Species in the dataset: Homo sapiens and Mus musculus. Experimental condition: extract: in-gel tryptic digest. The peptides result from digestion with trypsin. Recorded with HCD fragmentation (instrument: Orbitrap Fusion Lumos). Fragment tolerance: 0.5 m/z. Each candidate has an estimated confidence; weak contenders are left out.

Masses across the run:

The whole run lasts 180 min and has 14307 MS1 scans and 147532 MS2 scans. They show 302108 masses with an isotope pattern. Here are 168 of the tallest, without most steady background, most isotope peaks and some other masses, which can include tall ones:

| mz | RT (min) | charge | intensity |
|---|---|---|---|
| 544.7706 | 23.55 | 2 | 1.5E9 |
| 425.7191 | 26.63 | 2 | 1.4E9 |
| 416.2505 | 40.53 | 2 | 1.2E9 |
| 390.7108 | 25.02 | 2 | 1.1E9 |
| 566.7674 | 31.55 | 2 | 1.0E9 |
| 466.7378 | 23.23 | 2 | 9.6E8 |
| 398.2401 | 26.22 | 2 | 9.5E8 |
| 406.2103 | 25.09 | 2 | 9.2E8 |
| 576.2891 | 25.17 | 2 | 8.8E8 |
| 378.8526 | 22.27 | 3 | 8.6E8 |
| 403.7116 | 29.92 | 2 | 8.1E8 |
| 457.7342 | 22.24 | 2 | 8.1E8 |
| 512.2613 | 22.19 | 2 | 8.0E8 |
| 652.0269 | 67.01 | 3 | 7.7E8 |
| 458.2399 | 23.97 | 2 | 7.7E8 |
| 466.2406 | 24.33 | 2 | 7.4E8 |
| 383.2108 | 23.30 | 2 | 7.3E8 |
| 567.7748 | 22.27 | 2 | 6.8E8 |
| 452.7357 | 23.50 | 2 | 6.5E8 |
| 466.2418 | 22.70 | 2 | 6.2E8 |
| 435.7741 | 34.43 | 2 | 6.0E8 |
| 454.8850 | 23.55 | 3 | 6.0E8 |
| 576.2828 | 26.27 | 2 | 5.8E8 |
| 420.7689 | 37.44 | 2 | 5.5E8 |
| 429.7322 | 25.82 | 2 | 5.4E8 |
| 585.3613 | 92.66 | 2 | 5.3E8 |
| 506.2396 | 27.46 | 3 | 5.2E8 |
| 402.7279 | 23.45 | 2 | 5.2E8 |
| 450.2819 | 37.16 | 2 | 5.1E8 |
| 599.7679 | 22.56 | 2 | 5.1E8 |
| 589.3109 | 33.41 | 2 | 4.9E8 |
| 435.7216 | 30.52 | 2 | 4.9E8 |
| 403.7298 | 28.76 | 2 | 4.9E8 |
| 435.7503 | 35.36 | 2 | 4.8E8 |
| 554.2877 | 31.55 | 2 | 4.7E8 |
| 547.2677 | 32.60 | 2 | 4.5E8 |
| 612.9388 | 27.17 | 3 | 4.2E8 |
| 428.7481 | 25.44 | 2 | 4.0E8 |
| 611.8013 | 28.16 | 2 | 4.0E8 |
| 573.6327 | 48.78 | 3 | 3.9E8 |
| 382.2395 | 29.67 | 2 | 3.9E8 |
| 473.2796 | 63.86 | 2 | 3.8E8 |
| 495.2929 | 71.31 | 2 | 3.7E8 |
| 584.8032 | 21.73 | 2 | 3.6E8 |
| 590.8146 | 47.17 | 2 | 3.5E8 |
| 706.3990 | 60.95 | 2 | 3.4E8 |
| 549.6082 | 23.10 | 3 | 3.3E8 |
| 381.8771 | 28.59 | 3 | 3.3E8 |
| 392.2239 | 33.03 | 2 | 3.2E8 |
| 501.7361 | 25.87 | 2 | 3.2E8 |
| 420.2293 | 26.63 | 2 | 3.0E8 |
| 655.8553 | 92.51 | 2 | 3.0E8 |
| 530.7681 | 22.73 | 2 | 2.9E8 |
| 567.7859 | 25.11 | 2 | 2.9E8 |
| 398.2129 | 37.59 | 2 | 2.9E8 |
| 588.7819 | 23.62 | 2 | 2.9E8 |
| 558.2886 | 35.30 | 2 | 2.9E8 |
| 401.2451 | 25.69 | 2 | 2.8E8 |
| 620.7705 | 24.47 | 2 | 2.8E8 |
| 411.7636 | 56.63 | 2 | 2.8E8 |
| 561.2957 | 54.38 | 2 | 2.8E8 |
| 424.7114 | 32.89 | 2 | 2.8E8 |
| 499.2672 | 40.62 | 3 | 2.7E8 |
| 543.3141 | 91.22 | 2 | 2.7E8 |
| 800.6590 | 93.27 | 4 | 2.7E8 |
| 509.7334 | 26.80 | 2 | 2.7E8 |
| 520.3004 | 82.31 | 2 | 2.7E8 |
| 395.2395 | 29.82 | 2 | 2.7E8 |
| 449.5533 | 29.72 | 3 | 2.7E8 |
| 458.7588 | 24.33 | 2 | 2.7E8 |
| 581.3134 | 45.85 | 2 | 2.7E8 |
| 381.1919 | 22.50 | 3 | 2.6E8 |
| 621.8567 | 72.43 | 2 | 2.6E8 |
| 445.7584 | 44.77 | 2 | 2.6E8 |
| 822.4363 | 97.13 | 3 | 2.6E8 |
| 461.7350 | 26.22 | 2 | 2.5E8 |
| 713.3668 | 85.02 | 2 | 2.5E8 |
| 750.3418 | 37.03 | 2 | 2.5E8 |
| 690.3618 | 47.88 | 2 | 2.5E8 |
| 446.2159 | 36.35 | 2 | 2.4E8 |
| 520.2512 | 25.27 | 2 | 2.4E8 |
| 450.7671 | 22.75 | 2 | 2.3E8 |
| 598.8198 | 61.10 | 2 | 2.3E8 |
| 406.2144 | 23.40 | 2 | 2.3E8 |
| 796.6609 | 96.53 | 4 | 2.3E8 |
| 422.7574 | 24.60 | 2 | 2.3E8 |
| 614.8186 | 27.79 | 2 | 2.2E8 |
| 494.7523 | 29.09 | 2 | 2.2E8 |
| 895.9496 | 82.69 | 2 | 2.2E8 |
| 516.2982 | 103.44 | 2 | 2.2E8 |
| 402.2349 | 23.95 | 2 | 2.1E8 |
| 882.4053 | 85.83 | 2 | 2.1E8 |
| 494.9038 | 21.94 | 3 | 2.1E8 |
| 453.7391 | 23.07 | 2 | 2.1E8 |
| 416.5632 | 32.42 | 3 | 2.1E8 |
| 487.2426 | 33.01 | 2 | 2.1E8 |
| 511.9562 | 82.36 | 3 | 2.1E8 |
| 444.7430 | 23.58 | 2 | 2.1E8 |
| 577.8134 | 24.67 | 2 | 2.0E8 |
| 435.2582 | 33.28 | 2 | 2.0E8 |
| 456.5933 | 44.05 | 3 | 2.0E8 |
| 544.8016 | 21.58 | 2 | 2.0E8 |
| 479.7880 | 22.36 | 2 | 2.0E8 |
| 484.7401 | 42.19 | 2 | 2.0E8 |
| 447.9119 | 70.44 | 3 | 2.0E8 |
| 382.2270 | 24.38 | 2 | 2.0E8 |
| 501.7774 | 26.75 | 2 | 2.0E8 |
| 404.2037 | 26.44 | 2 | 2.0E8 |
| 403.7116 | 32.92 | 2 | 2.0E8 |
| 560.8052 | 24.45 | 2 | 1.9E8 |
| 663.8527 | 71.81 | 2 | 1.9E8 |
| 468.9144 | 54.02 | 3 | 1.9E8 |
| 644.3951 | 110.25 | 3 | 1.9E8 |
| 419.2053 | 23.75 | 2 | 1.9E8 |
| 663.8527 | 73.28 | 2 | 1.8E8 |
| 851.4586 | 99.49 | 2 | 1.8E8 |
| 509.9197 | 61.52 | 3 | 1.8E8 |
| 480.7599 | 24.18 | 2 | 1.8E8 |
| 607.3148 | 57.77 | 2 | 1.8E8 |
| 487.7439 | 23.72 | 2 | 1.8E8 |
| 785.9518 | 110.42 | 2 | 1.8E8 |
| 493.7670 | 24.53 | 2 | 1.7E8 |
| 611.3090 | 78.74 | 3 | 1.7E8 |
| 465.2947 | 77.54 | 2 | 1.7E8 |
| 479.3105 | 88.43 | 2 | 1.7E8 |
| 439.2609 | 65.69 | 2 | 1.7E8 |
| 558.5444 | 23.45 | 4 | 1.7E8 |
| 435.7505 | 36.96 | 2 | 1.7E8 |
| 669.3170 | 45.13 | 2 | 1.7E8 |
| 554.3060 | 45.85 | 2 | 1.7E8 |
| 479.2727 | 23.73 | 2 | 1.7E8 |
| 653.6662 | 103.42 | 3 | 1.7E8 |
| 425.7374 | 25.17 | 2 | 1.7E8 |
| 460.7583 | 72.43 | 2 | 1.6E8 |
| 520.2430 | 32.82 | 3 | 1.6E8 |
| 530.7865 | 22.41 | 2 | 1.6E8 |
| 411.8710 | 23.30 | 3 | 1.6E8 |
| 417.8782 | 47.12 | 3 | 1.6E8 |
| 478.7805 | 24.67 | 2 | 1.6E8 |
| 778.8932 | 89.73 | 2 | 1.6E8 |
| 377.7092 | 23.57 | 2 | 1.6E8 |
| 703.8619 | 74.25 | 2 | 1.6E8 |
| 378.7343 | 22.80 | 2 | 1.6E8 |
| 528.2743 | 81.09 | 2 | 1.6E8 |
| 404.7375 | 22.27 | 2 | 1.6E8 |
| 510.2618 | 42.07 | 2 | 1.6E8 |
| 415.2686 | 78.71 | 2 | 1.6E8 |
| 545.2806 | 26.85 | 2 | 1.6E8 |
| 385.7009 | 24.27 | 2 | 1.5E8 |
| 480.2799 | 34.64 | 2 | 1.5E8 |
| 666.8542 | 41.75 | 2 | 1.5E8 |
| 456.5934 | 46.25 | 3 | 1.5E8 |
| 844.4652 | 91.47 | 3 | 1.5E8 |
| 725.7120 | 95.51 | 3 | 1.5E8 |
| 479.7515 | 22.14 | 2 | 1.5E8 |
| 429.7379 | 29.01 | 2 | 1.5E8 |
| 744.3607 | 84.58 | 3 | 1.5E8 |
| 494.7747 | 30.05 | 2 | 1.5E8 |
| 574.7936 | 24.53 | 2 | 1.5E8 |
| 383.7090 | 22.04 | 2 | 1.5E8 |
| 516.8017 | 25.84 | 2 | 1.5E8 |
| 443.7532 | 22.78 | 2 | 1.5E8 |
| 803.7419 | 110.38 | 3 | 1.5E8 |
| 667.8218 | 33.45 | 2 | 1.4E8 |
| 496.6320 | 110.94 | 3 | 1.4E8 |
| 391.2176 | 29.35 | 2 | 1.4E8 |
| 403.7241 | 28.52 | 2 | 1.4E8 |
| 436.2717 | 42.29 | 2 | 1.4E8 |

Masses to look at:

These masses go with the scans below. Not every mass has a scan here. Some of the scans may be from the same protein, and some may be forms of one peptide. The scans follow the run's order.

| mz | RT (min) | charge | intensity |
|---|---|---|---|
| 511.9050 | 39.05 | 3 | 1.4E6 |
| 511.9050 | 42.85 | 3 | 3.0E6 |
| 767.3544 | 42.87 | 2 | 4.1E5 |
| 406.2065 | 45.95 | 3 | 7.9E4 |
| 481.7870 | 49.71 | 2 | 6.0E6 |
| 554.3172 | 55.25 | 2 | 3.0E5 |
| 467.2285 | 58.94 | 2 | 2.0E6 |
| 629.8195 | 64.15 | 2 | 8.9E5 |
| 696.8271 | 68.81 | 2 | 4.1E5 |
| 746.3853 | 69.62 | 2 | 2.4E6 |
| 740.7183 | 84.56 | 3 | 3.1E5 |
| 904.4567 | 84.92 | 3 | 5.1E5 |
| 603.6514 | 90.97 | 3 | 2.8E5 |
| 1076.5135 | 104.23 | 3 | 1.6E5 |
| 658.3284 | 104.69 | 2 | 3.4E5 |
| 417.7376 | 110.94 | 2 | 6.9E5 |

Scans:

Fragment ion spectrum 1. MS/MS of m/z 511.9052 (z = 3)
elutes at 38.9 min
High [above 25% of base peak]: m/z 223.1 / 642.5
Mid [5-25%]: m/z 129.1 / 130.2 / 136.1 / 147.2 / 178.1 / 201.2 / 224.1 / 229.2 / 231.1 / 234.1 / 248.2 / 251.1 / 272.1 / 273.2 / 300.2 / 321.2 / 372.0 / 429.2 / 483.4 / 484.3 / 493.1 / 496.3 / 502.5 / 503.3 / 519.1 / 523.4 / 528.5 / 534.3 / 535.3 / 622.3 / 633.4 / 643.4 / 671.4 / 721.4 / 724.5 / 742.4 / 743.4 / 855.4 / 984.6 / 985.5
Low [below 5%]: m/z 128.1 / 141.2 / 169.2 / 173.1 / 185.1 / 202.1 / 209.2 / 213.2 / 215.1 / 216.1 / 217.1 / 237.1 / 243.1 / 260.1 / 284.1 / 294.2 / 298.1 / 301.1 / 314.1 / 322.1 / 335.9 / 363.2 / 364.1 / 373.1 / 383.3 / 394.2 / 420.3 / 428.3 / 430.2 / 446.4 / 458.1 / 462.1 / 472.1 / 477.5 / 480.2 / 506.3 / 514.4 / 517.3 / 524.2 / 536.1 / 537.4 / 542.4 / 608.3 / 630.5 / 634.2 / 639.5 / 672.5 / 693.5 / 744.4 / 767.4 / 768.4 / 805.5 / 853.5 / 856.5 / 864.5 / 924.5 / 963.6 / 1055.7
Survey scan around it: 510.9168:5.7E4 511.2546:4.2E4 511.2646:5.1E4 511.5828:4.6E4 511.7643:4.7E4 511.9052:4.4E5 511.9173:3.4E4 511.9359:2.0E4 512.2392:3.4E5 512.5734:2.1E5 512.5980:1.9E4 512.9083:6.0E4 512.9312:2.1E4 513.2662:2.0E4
What each peak is: {"129.1": "y1-H2O", "136.1": "imm Y", "147.2": "y1", "216.1": "y2-H2O", "223.1": "a2", "234.1": "y2", "251.1": "b2", "321.2": "y3", "372.0": "y7^2", "420.3": "y4", "493.1": "y9^2", "528.5": "y10^2", "534.3": "y5", "642.5": "y11^2", "671.4": "y6", "672.5": "y6 M+1", "742.4": "y7", "743.4": "y7 M+1", "855.4": "y8", "856.5": "y8 M+1", "984.6": "y9", "985.5": "y9 M+1"}
Proposed peptide: SYC[Nethylmaleimide]AEIAHNVSSK
Assignment confidence: 99%
Protein: Large ribosomal subunit protein eL32 (RPL32, P62910, Homo sapiens)

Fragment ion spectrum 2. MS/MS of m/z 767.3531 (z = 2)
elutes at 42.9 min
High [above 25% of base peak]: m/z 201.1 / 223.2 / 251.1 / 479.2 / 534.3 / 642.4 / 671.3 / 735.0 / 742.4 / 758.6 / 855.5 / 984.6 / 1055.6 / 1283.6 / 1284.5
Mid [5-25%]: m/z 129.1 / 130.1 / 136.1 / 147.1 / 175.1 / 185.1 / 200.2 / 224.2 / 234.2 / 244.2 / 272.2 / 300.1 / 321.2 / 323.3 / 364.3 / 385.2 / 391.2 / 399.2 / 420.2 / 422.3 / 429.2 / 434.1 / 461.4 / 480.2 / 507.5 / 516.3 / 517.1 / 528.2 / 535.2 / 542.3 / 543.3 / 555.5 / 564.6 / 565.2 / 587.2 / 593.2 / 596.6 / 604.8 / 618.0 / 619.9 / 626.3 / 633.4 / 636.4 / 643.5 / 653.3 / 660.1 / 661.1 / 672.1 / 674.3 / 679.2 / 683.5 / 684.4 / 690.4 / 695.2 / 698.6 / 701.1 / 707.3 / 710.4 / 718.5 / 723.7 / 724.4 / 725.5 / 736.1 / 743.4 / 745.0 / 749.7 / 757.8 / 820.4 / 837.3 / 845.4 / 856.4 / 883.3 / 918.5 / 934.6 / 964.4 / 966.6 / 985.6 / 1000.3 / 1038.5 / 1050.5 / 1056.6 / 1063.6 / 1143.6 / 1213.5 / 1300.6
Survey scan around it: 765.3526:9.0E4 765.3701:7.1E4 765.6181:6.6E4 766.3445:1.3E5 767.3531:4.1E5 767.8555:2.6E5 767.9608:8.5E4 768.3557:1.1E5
Same neutral mass as scan 1, at another charge, but 4 min later. The peaks in common include that scan's y3, y4, y5, y6, y7, y8, y9 and y11^2.
What each peak is: {"129.1": "y1-H2O", "136.1": "imm Y", "147.1": "y1", "223.2": "a2", "234.2": "y2", "251.1": "b2", "321.2": "y3", "420.2": "y4", "479.2": "b3", "480.2": "b3 M+1", "516.3": "y5-H2O", "534.3": "y5", "642.4": "y11^2", "653.3": "y6-H2O", "671.3": "y6", "679.2": "b5", "742.4": "y7", "743.4": "y7 M+1", "758.6": "prec-H2O^2", "845.4": "b7-H2O", "855.5": "y8", "856.4": "y8 M+1", "984.6": "y9", "985.6": "y9 M+1", "1000.3": "b8", "1038.5": "y10-NH3", "1055.6": "y10", "1056.6": "y10 M+1", "1213.5": "b10", "1283.6": "y11", "1284.5": "y11 M+1", "1300.6": "b11"}
Proposed peptide: SYC[Nethylmaleimide]AEIAHNVSSK
Assignment confidence: 99%
Protein: Large ribosomal subunit protein eL32 (RPL32, P62910, Homo sapiens)

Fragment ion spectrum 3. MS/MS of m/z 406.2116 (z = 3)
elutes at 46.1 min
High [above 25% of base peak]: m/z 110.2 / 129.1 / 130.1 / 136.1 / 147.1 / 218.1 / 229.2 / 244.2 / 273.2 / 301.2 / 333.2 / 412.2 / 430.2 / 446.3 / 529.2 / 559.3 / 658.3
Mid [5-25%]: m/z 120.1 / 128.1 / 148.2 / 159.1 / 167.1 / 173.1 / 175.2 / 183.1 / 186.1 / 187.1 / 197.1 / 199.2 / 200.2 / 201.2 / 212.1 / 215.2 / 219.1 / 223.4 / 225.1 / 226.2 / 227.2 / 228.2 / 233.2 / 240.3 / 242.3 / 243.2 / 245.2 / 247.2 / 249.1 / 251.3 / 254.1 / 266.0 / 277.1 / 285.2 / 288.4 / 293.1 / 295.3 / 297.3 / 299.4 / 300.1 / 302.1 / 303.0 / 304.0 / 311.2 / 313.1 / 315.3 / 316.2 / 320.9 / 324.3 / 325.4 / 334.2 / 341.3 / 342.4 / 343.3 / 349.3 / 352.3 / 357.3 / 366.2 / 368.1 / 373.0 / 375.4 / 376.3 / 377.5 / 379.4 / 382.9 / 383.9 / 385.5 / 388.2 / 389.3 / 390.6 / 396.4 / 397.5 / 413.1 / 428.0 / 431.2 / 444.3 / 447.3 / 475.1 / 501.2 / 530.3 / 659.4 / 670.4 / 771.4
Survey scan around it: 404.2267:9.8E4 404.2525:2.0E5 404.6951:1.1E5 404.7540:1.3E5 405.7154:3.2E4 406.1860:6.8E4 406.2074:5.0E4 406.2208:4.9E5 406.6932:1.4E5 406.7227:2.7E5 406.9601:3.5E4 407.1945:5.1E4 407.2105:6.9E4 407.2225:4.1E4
What each peak is: {"129.1": "y1-H2O", "136.1": "imm Y", "147.1": "y1", "200.2": "y2-H2O", "218.1": "y2", "273.2": "a2", "301.2": "b2", "333.2": "y3", "430.2": "b3", "431.2": "b3 M+1", "446.3": "y4", "447.3": "y4 M+1", "529.2": "b4", "530.3": "b4 M+1", "559.3": "y5", "658.3": "b5", "659.4": "b5 M+1", "771.4": "b6"}
Proposed peptide: HYEVEILDAK
Assignment confidence: 99%
Protein: Very-long-chain enoyl-CoA reductase (TECR, Q9NZ01, Homo sapiens)

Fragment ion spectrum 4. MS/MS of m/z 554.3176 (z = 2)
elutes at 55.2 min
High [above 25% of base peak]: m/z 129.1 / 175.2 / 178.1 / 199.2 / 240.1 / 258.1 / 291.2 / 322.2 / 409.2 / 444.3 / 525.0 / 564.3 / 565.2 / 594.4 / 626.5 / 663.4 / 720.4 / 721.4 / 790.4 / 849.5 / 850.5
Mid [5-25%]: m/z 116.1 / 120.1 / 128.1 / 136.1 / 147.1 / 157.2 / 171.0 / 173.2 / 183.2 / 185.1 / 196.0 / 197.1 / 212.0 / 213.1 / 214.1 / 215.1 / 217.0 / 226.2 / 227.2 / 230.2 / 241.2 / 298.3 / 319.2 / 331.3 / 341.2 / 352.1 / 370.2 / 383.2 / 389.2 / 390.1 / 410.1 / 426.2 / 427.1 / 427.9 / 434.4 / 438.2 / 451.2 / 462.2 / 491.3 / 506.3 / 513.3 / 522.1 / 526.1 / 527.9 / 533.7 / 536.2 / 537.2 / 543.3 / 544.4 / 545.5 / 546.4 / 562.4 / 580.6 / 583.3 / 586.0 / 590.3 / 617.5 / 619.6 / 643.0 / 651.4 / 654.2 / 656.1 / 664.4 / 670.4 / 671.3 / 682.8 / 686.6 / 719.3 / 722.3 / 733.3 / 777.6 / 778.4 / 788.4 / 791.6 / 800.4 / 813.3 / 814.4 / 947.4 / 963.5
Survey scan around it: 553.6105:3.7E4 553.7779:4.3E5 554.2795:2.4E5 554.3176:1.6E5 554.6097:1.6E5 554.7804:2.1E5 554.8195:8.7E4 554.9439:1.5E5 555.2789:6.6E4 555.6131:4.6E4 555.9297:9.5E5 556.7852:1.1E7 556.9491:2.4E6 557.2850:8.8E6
What each peak is: {"136.1": "imm Y", "157.2": "y1-H2O", "173.2": "b2", "175.2": "y1", "331.3": "y2", "389.2": "b4-H2O", "444.3": "y3", "536.2": "b5", "537.2": "b5 M+1", "545.5": "prec-H2O^2", "777.6": "b7"}
Proposed peptide: TAYAEKLRR
Assignment confidence: 60%

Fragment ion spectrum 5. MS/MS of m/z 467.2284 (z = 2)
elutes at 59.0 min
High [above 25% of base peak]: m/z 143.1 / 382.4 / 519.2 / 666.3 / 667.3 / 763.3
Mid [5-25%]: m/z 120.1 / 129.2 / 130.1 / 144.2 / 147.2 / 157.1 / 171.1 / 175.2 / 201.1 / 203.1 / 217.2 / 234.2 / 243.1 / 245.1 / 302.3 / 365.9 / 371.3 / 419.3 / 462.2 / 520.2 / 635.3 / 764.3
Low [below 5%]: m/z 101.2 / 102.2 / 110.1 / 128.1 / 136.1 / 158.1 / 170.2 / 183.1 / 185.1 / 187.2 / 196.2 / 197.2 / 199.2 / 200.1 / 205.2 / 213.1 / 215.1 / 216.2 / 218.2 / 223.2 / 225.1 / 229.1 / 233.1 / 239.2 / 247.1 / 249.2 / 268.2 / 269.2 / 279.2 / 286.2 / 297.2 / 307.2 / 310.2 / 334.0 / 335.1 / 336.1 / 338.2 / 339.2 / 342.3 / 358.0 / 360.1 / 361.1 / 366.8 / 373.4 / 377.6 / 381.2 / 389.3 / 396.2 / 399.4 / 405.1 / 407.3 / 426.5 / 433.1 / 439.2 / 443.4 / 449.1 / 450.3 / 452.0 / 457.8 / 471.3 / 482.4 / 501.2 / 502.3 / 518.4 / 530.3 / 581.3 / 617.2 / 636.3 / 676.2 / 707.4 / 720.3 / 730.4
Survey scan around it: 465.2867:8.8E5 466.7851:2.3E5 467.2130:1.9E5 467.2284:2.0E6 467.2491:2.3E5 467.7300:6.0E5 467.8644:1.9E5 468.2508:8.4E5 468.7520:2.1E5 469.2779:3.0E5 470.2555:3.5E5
What each peak is: {"120.1": "imm F", "129.2": "y1-H2O", "143.1": "a2", "147.2": "y1", "171.1": "b2", "216.2": "y2-H2O", "217.2": "y2-NH3", "234.2": "y2", "268.2": "b3", "382.4": "y6^2", "462.2": "y3", "501.2": "y4-H2O", "519.2": "y4", "520.2": "y4 M+1", "666.3": "y5", "667.3": "y5 M+1", "763.3": "y6", "764.3": "y6 M+1"}
Proposed peptide: GLPFGC[Nethylmaleimide]SK
Assignment confidence: 99%
Protein: Heterogeneous nuclear ribonucleoprotein H (HNRNPH1, P31943, Homo sapiens) (or a close relative)

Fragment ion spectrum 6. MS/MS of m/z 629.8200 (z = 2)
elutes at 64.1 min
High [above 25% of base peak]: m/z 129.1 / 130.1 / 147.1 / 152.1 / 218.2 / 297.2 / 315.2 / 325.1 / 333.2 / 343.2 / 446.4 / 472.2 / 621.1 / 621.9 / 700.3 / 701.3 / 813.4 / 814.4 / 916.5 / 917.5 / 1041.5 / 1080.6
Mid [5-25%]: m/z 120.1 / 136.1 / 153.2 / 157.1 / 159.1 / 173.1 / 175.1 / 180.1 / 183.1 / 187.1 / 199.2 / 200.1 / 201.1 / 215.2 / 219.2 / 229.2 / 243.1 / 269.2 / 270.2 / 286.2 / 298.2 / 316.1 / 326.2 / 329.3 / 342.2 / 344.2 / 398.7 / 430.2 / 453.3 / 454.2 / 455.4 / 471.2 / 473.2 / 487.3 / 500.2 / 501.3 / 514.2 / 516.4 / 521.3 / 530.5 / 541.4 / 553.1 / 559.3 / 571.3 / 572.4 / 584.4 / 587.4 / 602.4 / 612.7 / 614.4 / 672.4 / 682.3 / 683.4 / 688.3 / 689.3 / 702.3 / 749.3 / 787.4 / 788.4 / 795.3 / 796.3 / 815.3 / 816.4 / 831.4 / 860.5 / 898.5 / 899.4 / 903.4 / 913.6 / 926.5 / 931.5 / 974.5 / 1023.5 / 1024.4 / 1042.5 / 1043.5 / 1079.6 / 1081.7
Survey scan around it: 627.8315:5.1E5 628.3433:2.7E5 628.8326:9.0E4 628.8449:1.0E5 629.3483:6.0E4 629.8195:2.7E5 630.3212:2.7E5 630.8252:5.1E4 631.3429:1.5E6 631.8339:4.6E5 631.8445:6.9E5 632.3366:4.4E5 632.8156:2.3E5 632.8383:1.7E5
Relative to scan 3, the neutral mass is about 42.01 Da heavier. Recurring here: scan 3's y1, y2, y3, y4 and y5. Moved by the same mass: that scan's b2 to 343.2, b3 to 472.2, b4 to 571.3, b5 to 700.3, b6 to 813.4.
What each peak is: {"129.1": "y1-H2O", "136.1": "imm Y", "147.1": "y1", "152.1": "a1", "180.1": "b1", "200.1": "y2-H2O", "201.1": "y2-NH3", "218.2": "y2", "315.2": "a2 or y3-H2O", "325.1": "b2-H2O", "333.2": "y3", "343.2": "b2", "446.4": "y4", "454.2": "b3-H2O", "472.2": "b3", "473.2": "b3 M+1", "541.4": "y5-H2O", "559.3": "y5", "571.3": "b4", "621.1": "prec-H2O^2", "682.3": "b5-H2O", "683.4": "b5-H2O M+1", "688.3": "y6", "700.3": "b5", "701.3": "b5 M+1", "787.4": "y7", "813.4": "b6", "898.5": "y8-H2O or a7", "916.5": "y8", "926.5": "b7", "1023.5": "b8-H2O", "1041.5": "b8", "1042.5": "b8 M+1", "1079.6": "y9"}
Proposed peptide: [Acetyl]-HYEVEILDAK
Assignment confidence: 85%
Protein: Very-long-chain enoyl-CoA reductase (TECR, Q9NZ01, Homo sapiens)

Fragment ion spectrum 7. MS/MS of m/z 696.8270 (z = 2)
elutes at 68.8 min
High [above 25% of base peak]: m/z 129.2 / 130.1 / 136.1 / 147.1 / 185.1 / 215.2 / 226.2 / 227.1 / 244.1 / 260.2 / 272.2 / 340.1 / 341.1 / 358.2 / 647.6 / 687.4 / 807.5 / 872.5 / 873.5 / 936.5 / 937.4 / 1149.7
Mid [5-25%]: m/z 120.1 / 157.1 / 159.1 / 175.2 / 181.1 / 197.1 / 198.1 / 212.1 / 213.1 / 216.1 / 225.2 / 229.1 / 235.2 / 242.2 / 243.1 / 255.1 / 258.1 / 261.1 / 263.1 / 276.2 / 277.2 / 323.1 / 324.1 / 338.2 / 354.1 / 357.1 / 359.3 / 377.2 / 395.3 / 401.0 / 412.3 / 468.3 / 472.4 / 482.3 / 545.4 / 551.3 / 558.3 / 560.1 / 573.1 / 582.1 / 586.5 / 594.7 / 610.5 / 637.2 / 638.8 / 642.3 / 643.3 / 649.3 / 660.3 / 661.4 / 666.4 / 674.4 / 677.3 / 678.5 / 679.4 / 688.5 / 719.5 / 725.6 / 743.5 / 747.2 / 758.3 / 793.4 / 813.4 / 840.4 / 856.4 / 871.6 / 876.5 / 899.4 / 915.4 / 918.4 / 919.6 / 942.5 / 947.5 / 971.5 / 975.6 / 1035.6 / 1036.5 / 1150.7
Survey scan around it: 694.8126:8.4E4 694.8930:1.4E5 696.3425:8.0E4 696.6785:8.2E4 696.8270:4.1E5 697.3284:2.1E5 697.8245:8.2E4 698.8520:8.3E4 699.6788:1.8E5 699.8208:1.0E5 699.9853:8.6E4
What each peak is: {"129.2": "y1-H2O", "147.1": "y1", "159.1": "imm W", "226.2": "b2-H2O", "242.2": "y2-H2O", "244.1": "b2", "260.2": "y2", "340.1": "b3-H2O", "358.2": "b3", "359.3": "y3", "545.4": "y4", "660.3": "y5", "661.4": "y5 M+1", "687.4": "prec-H2O^2", "807.5": "y6", "936.5": "y7", "937.4": "y7 M+1", "1035.6": "y8", "1036.5": "y8 M+1", "1149.7": "y9", "1150.7": "y9 M+1"}
Proposed peptide: [Acetyl]-SNNVEM[Oxidation]DWVLK
Assignment confidence: 90%
Protein: Heterogeneous nuclear ribonucleoprotein H (HNRNPH1, P31943, Homo sapiens)

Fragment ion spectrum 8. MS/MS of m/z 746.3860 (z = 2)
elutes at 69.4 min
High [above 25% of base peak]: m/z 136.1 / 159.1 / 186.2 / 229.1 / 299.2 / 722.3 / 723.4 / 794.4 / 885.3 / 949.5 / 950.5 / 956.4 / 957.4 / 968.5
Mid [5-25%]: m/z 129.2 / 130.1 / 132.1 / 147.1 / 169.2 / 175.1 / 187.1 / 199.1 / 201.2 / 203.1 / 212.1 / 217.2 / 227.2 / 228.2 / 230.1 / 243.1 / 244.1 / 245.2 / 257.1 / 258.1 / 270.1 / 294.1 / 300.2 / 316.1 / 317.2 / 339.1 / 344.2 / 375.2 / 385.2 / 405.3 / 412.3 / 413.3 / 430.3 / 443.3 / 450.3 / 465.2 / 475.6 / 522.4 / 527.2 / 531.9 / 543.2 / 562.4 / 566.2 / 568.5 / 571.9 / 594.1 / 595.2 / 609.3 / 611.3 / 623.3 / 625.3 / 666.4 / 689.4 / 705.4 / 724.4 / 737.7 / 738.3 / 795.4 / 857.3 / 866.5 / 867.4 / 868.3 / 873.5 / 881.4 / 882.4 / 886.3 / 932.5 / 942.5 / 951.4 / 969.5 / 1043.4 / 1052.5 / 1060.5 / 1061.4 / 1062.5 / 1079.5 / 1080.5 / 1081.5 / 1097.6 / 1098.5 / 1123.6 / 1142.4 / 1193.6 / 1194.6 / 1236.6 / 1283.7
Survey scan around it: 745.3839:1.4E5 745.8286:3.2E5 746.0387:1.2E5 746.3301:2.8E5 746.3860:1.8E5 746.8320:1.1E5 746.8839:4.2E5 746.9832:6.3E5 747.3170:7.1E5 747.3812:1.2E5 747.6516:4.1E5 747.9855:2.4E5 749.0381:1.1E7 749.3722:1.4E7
What each peak is: {"129.2": "y1-H2O", "130.1": "y1-NH3", "136.1": "imm Y", "147.1": "y1", "169.2": "b2-NH3", "186.2": "b2", "243.1": "y2-H2O", "244.1": "y2-NH3", "299.2": "b3", "405.3": "y4", "412.3": "b4", "475.6": "y9^2", "543.2": "b5", "568.5": "y5", "623.3": "b6-NH3", "625.3": "y6", "738.3": "y7", "867.4": "b8", "868.3": "b8 M+1", "949.5": "y9", "950.5": "y9 M+1", "1080.5": "y10", "1081.5": "y10 M+1", "1193.6": "y11", "1194.6": "y11 M+1"}
Proposed peptide: GQILMPNIGYGSNK
Assignment confidence: 99%
Protein: Large ribosomal subunit protein eL32 (RPL32, P62910, Homo sapiens)

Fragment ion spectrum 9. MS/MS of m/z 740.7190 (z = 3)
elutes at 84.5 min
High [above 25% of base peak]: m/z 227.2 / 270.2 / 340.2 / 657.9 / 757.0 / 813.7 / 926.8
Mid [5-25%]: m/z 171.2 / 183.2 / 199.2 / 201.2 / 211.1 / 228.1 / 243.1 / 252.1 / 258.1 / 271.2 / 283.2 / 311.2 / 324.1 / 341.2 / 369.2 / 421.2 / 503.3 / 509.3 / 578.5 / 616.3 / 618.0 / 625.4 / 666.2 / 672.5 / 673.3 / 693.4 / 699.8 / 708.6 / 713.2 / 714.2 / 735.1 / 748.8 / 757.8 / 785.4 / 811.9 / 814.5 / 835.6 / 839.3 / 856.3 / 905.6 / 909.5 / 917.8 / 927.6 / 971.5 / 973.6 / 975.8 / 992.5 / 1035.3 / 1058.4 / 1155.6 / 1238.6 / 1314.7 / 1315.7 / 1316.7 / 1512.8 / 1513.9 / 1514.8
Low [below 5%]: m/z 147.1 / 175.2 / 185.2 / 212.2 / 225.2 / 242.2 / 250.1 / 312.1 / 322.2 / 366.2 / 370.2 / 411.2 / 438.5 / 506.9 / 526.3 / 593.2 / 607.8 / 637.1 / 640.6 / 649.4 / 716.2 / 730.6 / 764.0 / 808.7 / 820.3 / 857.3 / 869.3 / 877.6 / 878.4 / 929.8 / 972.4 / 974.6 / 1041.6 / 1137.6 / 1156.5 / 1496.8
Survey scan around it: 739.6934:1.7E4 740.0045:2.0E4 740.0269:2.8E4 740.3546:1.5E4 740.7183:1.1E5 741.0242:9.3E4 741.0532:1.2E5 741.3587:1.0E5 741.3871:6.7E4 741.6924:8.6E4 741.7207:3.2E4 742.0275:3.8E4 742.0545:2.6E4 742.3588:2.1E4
What each peak is: {"147.1": "y1", "242.2": "a2", "258.1": "y2-NH3", "270.2": "b2", "369.2": "b3", "503.3": "y4", "616.3": "y5", "657.9": "y11^2", "699.8": "y12-H2O^2 or y12-NH3^2", "757.0": "y13^2", "813.7": "y14^2", "917.8": "y16-H2O^2 or y16-NH3^2", "926.8": "y16^2", "1314.7": "y11", "1315.7": "y11 M+1", "1512.8": "y13", "1513.9": "y13 M+1"}
Proposed peptide: [Acetyl]-INVPELPTPDEDNKLEVQK
Assignment confidence: 80%
Protein: Centromere/kinetochore protein zw10 homolog (ZW10, O43264, Homo sapiens), if the peptide is right

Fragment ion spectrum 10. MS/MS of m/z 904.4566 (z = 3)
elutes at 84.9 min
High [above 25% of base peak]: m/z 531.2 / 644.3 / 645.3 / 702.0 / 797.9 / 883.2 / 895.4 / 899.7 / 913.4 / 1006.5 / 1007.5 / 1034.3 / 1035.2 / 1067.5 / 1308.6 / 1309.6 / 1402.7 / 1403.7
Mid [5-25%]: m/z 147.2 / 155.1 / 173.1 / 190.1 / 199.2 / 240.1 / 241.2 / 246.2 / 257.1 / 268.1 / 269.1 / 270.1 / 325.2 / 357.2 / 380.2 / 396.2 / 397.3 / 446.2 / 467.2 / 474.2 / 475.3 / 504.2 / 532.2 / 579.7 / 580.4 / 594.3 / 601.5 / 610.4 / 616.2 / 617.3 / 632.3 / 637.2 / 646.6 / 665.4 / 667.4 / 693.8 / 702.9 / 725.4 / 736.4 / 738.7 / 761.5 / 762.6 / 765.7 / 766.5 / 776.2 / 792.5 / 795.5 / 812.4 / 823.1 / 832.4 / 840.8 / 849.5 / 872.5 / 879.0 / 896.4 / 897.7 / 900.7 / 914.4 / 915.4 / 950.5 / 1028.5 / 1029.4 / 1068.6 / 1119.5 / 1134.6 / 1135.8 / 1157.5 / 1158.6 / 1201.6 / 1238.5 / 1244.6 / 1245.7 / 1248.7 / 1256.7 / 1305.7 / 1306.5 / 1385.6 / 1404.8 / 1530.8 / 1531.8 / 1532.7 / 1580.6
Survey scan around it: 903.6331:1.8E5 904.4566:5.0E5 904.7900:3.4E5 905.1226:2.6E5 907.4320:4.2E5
What each peak is: {"147.2": "y1", "246.2": "y2", "357.2": "y3-H2O", "504.2": "y4", "646.6": "b13-H2O^2", "667.4": "y5", "702.0": "y12^2", "725.4": "b6-NH3", "899.7": "y17^2", "1006.5": "y8", "1007.5": "y8 M+1", "1034.3": "y20^2", "1134.6": "y9", "1238.5": "b12", "1248.7": "y10", "1305.7": "y11", "1306.5": "y11 M+1", "1402.7": "y12", "1403.7": "y12 M+1", "1530.8": "y14", "1531.8": "y14 M+1"}
Proposed peptide: [Carbamyl]-M[Oxidation]FHGIPATPGIGAPGNKPELYEEVK
Assignment confidence: 45%
Protein: Vacuolar protein sorting-associated protein 28 homolog (VPS28, Q9UK41, Homo sapiens), if the peptide is right

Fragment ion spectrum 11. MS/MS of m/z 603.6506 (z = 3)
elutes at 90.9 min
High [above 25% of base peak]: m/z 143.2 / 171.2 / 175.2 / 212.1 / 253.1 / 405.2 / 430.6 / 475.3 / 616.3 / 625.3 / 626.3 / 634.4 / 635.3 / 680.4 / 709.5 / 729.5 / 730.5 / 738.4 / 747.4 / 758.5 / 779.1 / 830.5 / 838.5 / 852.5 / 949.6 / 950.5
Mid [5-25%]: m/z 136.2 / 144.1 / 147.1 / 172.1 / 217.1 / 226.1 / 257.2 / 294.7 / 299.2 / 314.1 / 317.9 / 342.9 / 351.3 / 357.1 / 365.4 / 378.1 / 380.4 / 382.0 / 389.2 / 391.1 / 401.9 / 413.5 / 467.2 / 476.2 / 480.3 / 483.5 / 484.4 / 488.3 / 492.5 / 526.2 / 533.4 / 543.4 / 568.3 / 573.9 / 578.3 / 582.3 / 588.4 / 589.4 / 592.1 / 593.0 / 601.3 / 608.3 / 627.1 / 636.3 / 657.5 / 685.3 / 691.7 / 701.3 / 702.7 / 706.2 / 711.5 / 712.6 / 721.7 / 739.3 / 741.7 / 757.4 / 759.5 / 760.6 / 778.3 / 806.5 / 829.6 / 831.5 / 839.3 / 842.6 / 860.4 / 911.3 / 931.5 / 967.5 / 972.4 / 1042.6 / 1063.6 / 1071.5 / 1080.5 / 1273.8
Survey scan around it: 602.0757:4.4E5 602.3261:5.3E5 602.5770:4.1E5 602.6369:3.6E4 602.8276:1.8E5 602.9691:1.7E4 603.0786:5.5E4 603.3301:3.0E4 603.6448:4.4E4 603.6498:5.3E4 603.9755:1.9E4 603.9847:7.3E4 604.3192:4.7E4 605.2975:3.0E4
Against scan 8, the neutral mass is about 317.17 Da heavier. The peaks in common include that scan's y1, y4, y5, y6, y7, y9, y9^2 and y10. Shifted by that mass: scan 8's b3 to 616.3 (b5 here), b4 to 729.5 (b6 here), b5 to 860.4 (b7 here).
What each peak is: {"136.2": "imm Y", "147.1": "y1", "365.4": "b6^2", "405.2": "y4", "475.3": "y9^2", "568.3": "y5", "593.0": "b10^2", "608.3": "y6-NH3", "616.3": "b5", "625.3": "y6", "626.3": "y6 M+1", "729.5": "b6", "738.4": "y7", "852.5": "y8", "860.4": "b7", "949.6": "y9", "950.5": "y9 M+1", "1071.5": "b9", "1080.5": "y10"}
Proposed peptide: [Acetyl]-FKGQILMPNIGYGSNK
Assignment confidence: 85%
Protein: Large ribosomal subunit protein eL32 (RPL32, P62910, Homo sapiens)

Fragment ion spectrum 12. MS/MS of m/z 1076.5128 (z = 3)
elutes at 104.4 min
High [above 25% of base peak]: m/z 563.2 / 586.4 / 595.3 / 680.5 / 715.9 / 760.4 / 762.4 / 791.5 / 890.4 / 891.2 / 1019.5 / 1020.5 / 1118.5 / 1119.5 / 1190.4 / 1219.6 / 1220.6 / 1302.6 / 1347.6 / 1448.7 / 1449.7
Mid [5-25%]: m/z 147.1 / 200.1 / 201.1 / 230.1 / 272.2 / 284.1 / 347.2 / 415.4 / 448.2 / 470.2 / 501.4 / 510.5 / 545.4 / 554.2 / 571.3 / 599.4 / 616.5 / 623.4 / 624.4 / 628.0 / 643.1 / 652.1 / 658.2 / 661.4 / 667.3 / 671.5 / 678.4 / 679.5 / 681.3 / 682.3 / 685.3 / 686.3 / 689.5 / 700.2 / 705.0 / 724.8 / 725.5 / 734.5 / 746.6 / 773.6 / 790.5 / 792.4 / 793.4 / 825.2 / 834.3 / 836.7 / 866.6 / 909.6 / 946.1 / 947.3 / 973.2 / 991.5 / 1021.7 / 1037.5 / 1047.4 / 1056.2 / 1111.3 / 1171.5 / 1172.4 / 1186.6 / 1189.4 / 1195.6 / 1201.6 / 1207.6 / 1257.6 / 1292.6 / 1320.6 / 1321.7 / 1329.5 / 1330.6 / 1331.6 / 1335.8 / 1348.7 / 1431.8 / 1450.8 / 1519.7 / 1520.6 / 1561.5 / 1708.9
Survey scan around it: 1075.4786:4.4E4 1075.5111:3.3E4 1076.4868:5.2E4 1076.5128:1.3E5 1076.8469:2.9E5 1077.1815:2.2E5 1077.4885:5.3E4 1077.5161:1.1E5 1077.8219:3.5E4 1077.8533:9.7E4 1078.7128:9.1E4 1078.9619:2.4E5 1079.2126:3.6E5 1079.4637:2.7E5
What each peak is: {"147.1": "y1", "347.2": "y3", "448.2": "y4", "470.2": "b4", "510.5": "b8^2 or y8^2", "563.2": "y5", "599.4": "b5", "678.4": "y6", "689.5": "b12^2", "760.4": "b14^2", "762.4": "b6", "791.5": "y7", "792.4": "y7 M+1", "825.2": "b15-H2O^2", "834.3": "b15^2", "1019.5": "y8 or b8", "1118.5": "y9", "1119.5": "y9 M+1", "1189.4": "b10-H2O", "1190.4": "b10-NH3", "1201.6": "y10-H2O", "1207.6": "b10", "1219.6": "y10", "1220.6": "y10 M+1", "1302.6": "b11-H2O", "1320.6": "b11", "1321.7": "b11 M+1", "1347.6": "y11", "1348.7": "y11 M+1", "1448.7": "y12 or b13", "1519.7": "b14", "1520.6": "b14 M+1", "1708.9": "y14"}
Proposed peptide: GQFHEYQESTIGAAFLTQTVC[Nethylmaleimide]LDDTTVK
Assignment confidence: 99%
Protein: Ras-related protein Rab-5C (RAB5C, P51148, Homo sapiens)

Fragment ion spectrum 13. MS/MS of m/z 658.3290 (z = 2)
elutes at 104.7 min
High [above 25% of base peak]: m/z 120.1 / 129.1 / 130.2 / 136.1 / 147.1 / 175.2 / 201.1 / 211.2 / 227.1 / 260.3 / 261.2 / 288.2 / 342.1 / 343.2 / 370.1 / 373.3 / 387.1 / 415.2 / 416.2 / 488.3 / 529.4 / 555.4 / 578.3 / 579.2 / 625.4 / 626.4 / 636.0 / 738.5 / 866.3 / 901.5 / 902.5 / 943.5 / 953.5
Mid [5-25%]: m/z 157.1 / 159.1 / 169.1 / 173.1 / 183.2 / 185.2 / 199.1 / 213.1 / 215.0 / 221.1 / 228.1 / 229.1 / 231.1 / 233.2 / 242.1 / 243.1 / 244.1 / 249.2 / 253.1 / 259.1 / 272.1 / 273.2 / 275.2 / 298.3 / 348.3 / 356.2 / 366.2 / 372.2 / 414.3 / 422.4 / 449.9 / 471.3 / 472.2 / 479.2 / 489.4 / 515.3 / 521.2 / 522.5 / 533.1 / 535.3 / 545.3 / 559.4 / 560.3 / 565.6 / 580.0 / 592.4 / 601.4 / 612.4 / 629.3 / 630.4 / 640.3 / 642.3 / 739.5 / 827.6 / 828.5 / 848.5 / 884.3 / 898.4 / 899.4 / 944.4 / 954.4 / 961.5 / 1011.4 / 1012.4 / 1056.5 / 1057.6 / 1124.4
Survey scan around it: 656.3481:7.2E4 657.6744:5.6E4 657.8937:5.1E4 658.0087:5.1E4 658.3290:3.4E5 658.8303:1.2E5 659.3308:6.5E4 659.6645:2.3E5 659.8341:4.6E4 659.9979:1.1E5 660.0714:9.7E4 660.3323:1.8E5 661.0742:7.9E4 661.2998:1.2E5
What each peak is: {"129.1": "y1-H2O", "136.1": "imm Y", "147.1": "y1", "159.1": "imm W", "201.1": "a1", "260.3": "y2", "370.1": "y6^2", "373.3": "y3", "387.1": "a2", "415.2": "b2", "471.3": "y4-NH3", "488.3": "y4", "578.3": "b3", "625.4": "y5", "738.5": "y6", "739.5": "y6 M+1", "901.5": "y7", "902.5": "y7 M+1", "943.5": "b6", "944.4": "b6 M+1", "1056.5": "b7", "1057.6": "b7 M+1"}
Proposed peptide: C[Nethylmaleimide]WYIHDLLK
Assignment confidence: 99%
Protein: Ubiquitin-fold modifier-conjugating enzyme 1 (UFC1, Q9Y3C8, Homo sapiens)

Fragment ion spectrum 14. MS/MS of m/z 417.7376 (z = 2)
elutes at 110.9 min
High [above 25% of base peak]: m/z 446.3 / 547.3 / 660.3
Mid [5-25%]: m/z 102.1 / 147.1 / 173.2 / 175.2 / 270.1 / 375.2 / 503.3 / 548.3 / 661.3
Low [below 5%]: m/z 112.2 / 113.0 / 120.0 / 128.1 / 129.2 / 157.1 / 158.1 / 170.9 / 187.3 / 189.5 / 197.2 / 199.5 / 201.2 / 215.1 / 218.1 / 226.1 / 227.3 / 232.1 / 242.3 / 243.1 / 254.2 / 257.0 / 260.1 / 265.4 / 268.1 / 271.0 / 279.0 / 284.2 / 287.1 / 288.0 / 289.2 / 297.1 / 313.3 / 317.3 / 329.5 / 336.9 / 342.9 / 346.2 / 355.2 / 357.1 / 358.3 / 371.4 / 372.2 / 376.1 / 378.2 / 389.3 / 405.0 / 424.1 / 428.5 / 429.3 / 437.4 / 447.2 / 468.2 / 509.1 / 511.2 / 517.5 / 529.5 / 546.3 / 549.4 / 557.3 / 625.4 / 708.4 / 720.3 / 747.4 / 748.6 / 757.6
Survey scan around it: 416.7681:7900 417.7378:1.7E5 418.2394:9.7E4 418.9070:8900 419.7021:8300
What each peak is: {"147.1": "a2", "175.2": "b2 or y1", "270.1": "y2-H2O", "446.3": "y4", "447.2": "y4 M+1", "547.3": "b6", "548.3": "b6 M+1", "660.3": "b7 or y6", "747.4": "y7", "748.6": "y7 M+1"}
Proposed peptide: SSTIGTLR
Assignment confidence: 98%
Protein: Desmoglein-4 (Dsg4, Q7TMD7, Mus musculus)

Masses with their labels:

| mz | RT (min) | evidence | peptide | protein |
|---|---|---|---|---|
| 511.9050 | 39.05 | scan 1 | SYC[Nethylmaleimide]AEIAHNVSSK | RPL32 |
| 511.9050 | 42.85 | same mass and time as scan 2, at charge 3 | SYC[Nethylmaleimide]AEIAHNVSSK | RPL32 |
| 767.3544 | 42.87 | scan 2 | SYC[Nethylmaleimide]AEIAHNVSSK | RPL32 |
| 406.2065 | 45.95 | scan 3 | HYEVEILDAK | TECR |
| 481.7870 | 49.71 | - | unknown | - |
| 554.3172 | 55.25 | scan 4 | TAYAEKLRR (uncertain) | - |
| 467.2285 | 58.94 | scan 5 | GLPFGC[Nethylmaleimide]SK | HNRNPH1 (or a close relative) |
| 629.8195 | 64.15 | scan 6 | [Acetyl]-HYEVEILDAK | TECR |
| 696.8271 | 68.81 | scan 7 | [Acetyl]-SNNVEM[Oxidation]DWVLK | HNRNPH1 |
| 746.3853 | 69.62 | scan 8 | GQILMPNIGYGSNK | RPL32 |
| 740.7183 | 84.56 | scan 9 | [Acetyl]-INVPELPTPDEDNKLEVQK (uncertain) | ZW10, if the peptide is right |
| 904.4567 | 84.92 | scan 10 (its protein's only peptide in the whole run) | [Carbamyl]-M[Oxidation]FHGIPATPGIGAPGNKPELYEEVK (only a guess) | VPS28, if the peptide is right (rests on one peptide) |
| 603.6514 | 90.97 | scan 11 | [Acetyl]-FKGQILMPNIGYGSNK | RPL32 |
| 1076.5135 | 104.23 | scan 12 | GQFHEYQESTIGAAFLTQTVC[Nethylmaleimide]LDDTTVK | RAB5C |
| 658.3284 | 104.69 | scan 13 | C[Nethylmaleimide]WYIHDLLK | UFC1 |
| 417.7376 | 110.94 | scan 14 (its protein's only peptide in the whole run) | SSTIGTLR | Dsg4 (rests on one peptide) |

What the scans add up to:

- Scans 1, 2, 8 and 11: 3 peptides of Large ribosomal subunit protein eL32 (RPL32, P62910, Homo sapiens). These scans cover residues 49-64 and 94-106 of its 135 residues.
- Scans 5 and 7: 2 peptides of Heterogeneous nuclear ribonucleoprotein H (HNRNPH1, P31943, Homo sapiens). These scans cover residues 88-98 and 117-124 of its 449 residues. 1 of the peptides could also come from a close relative.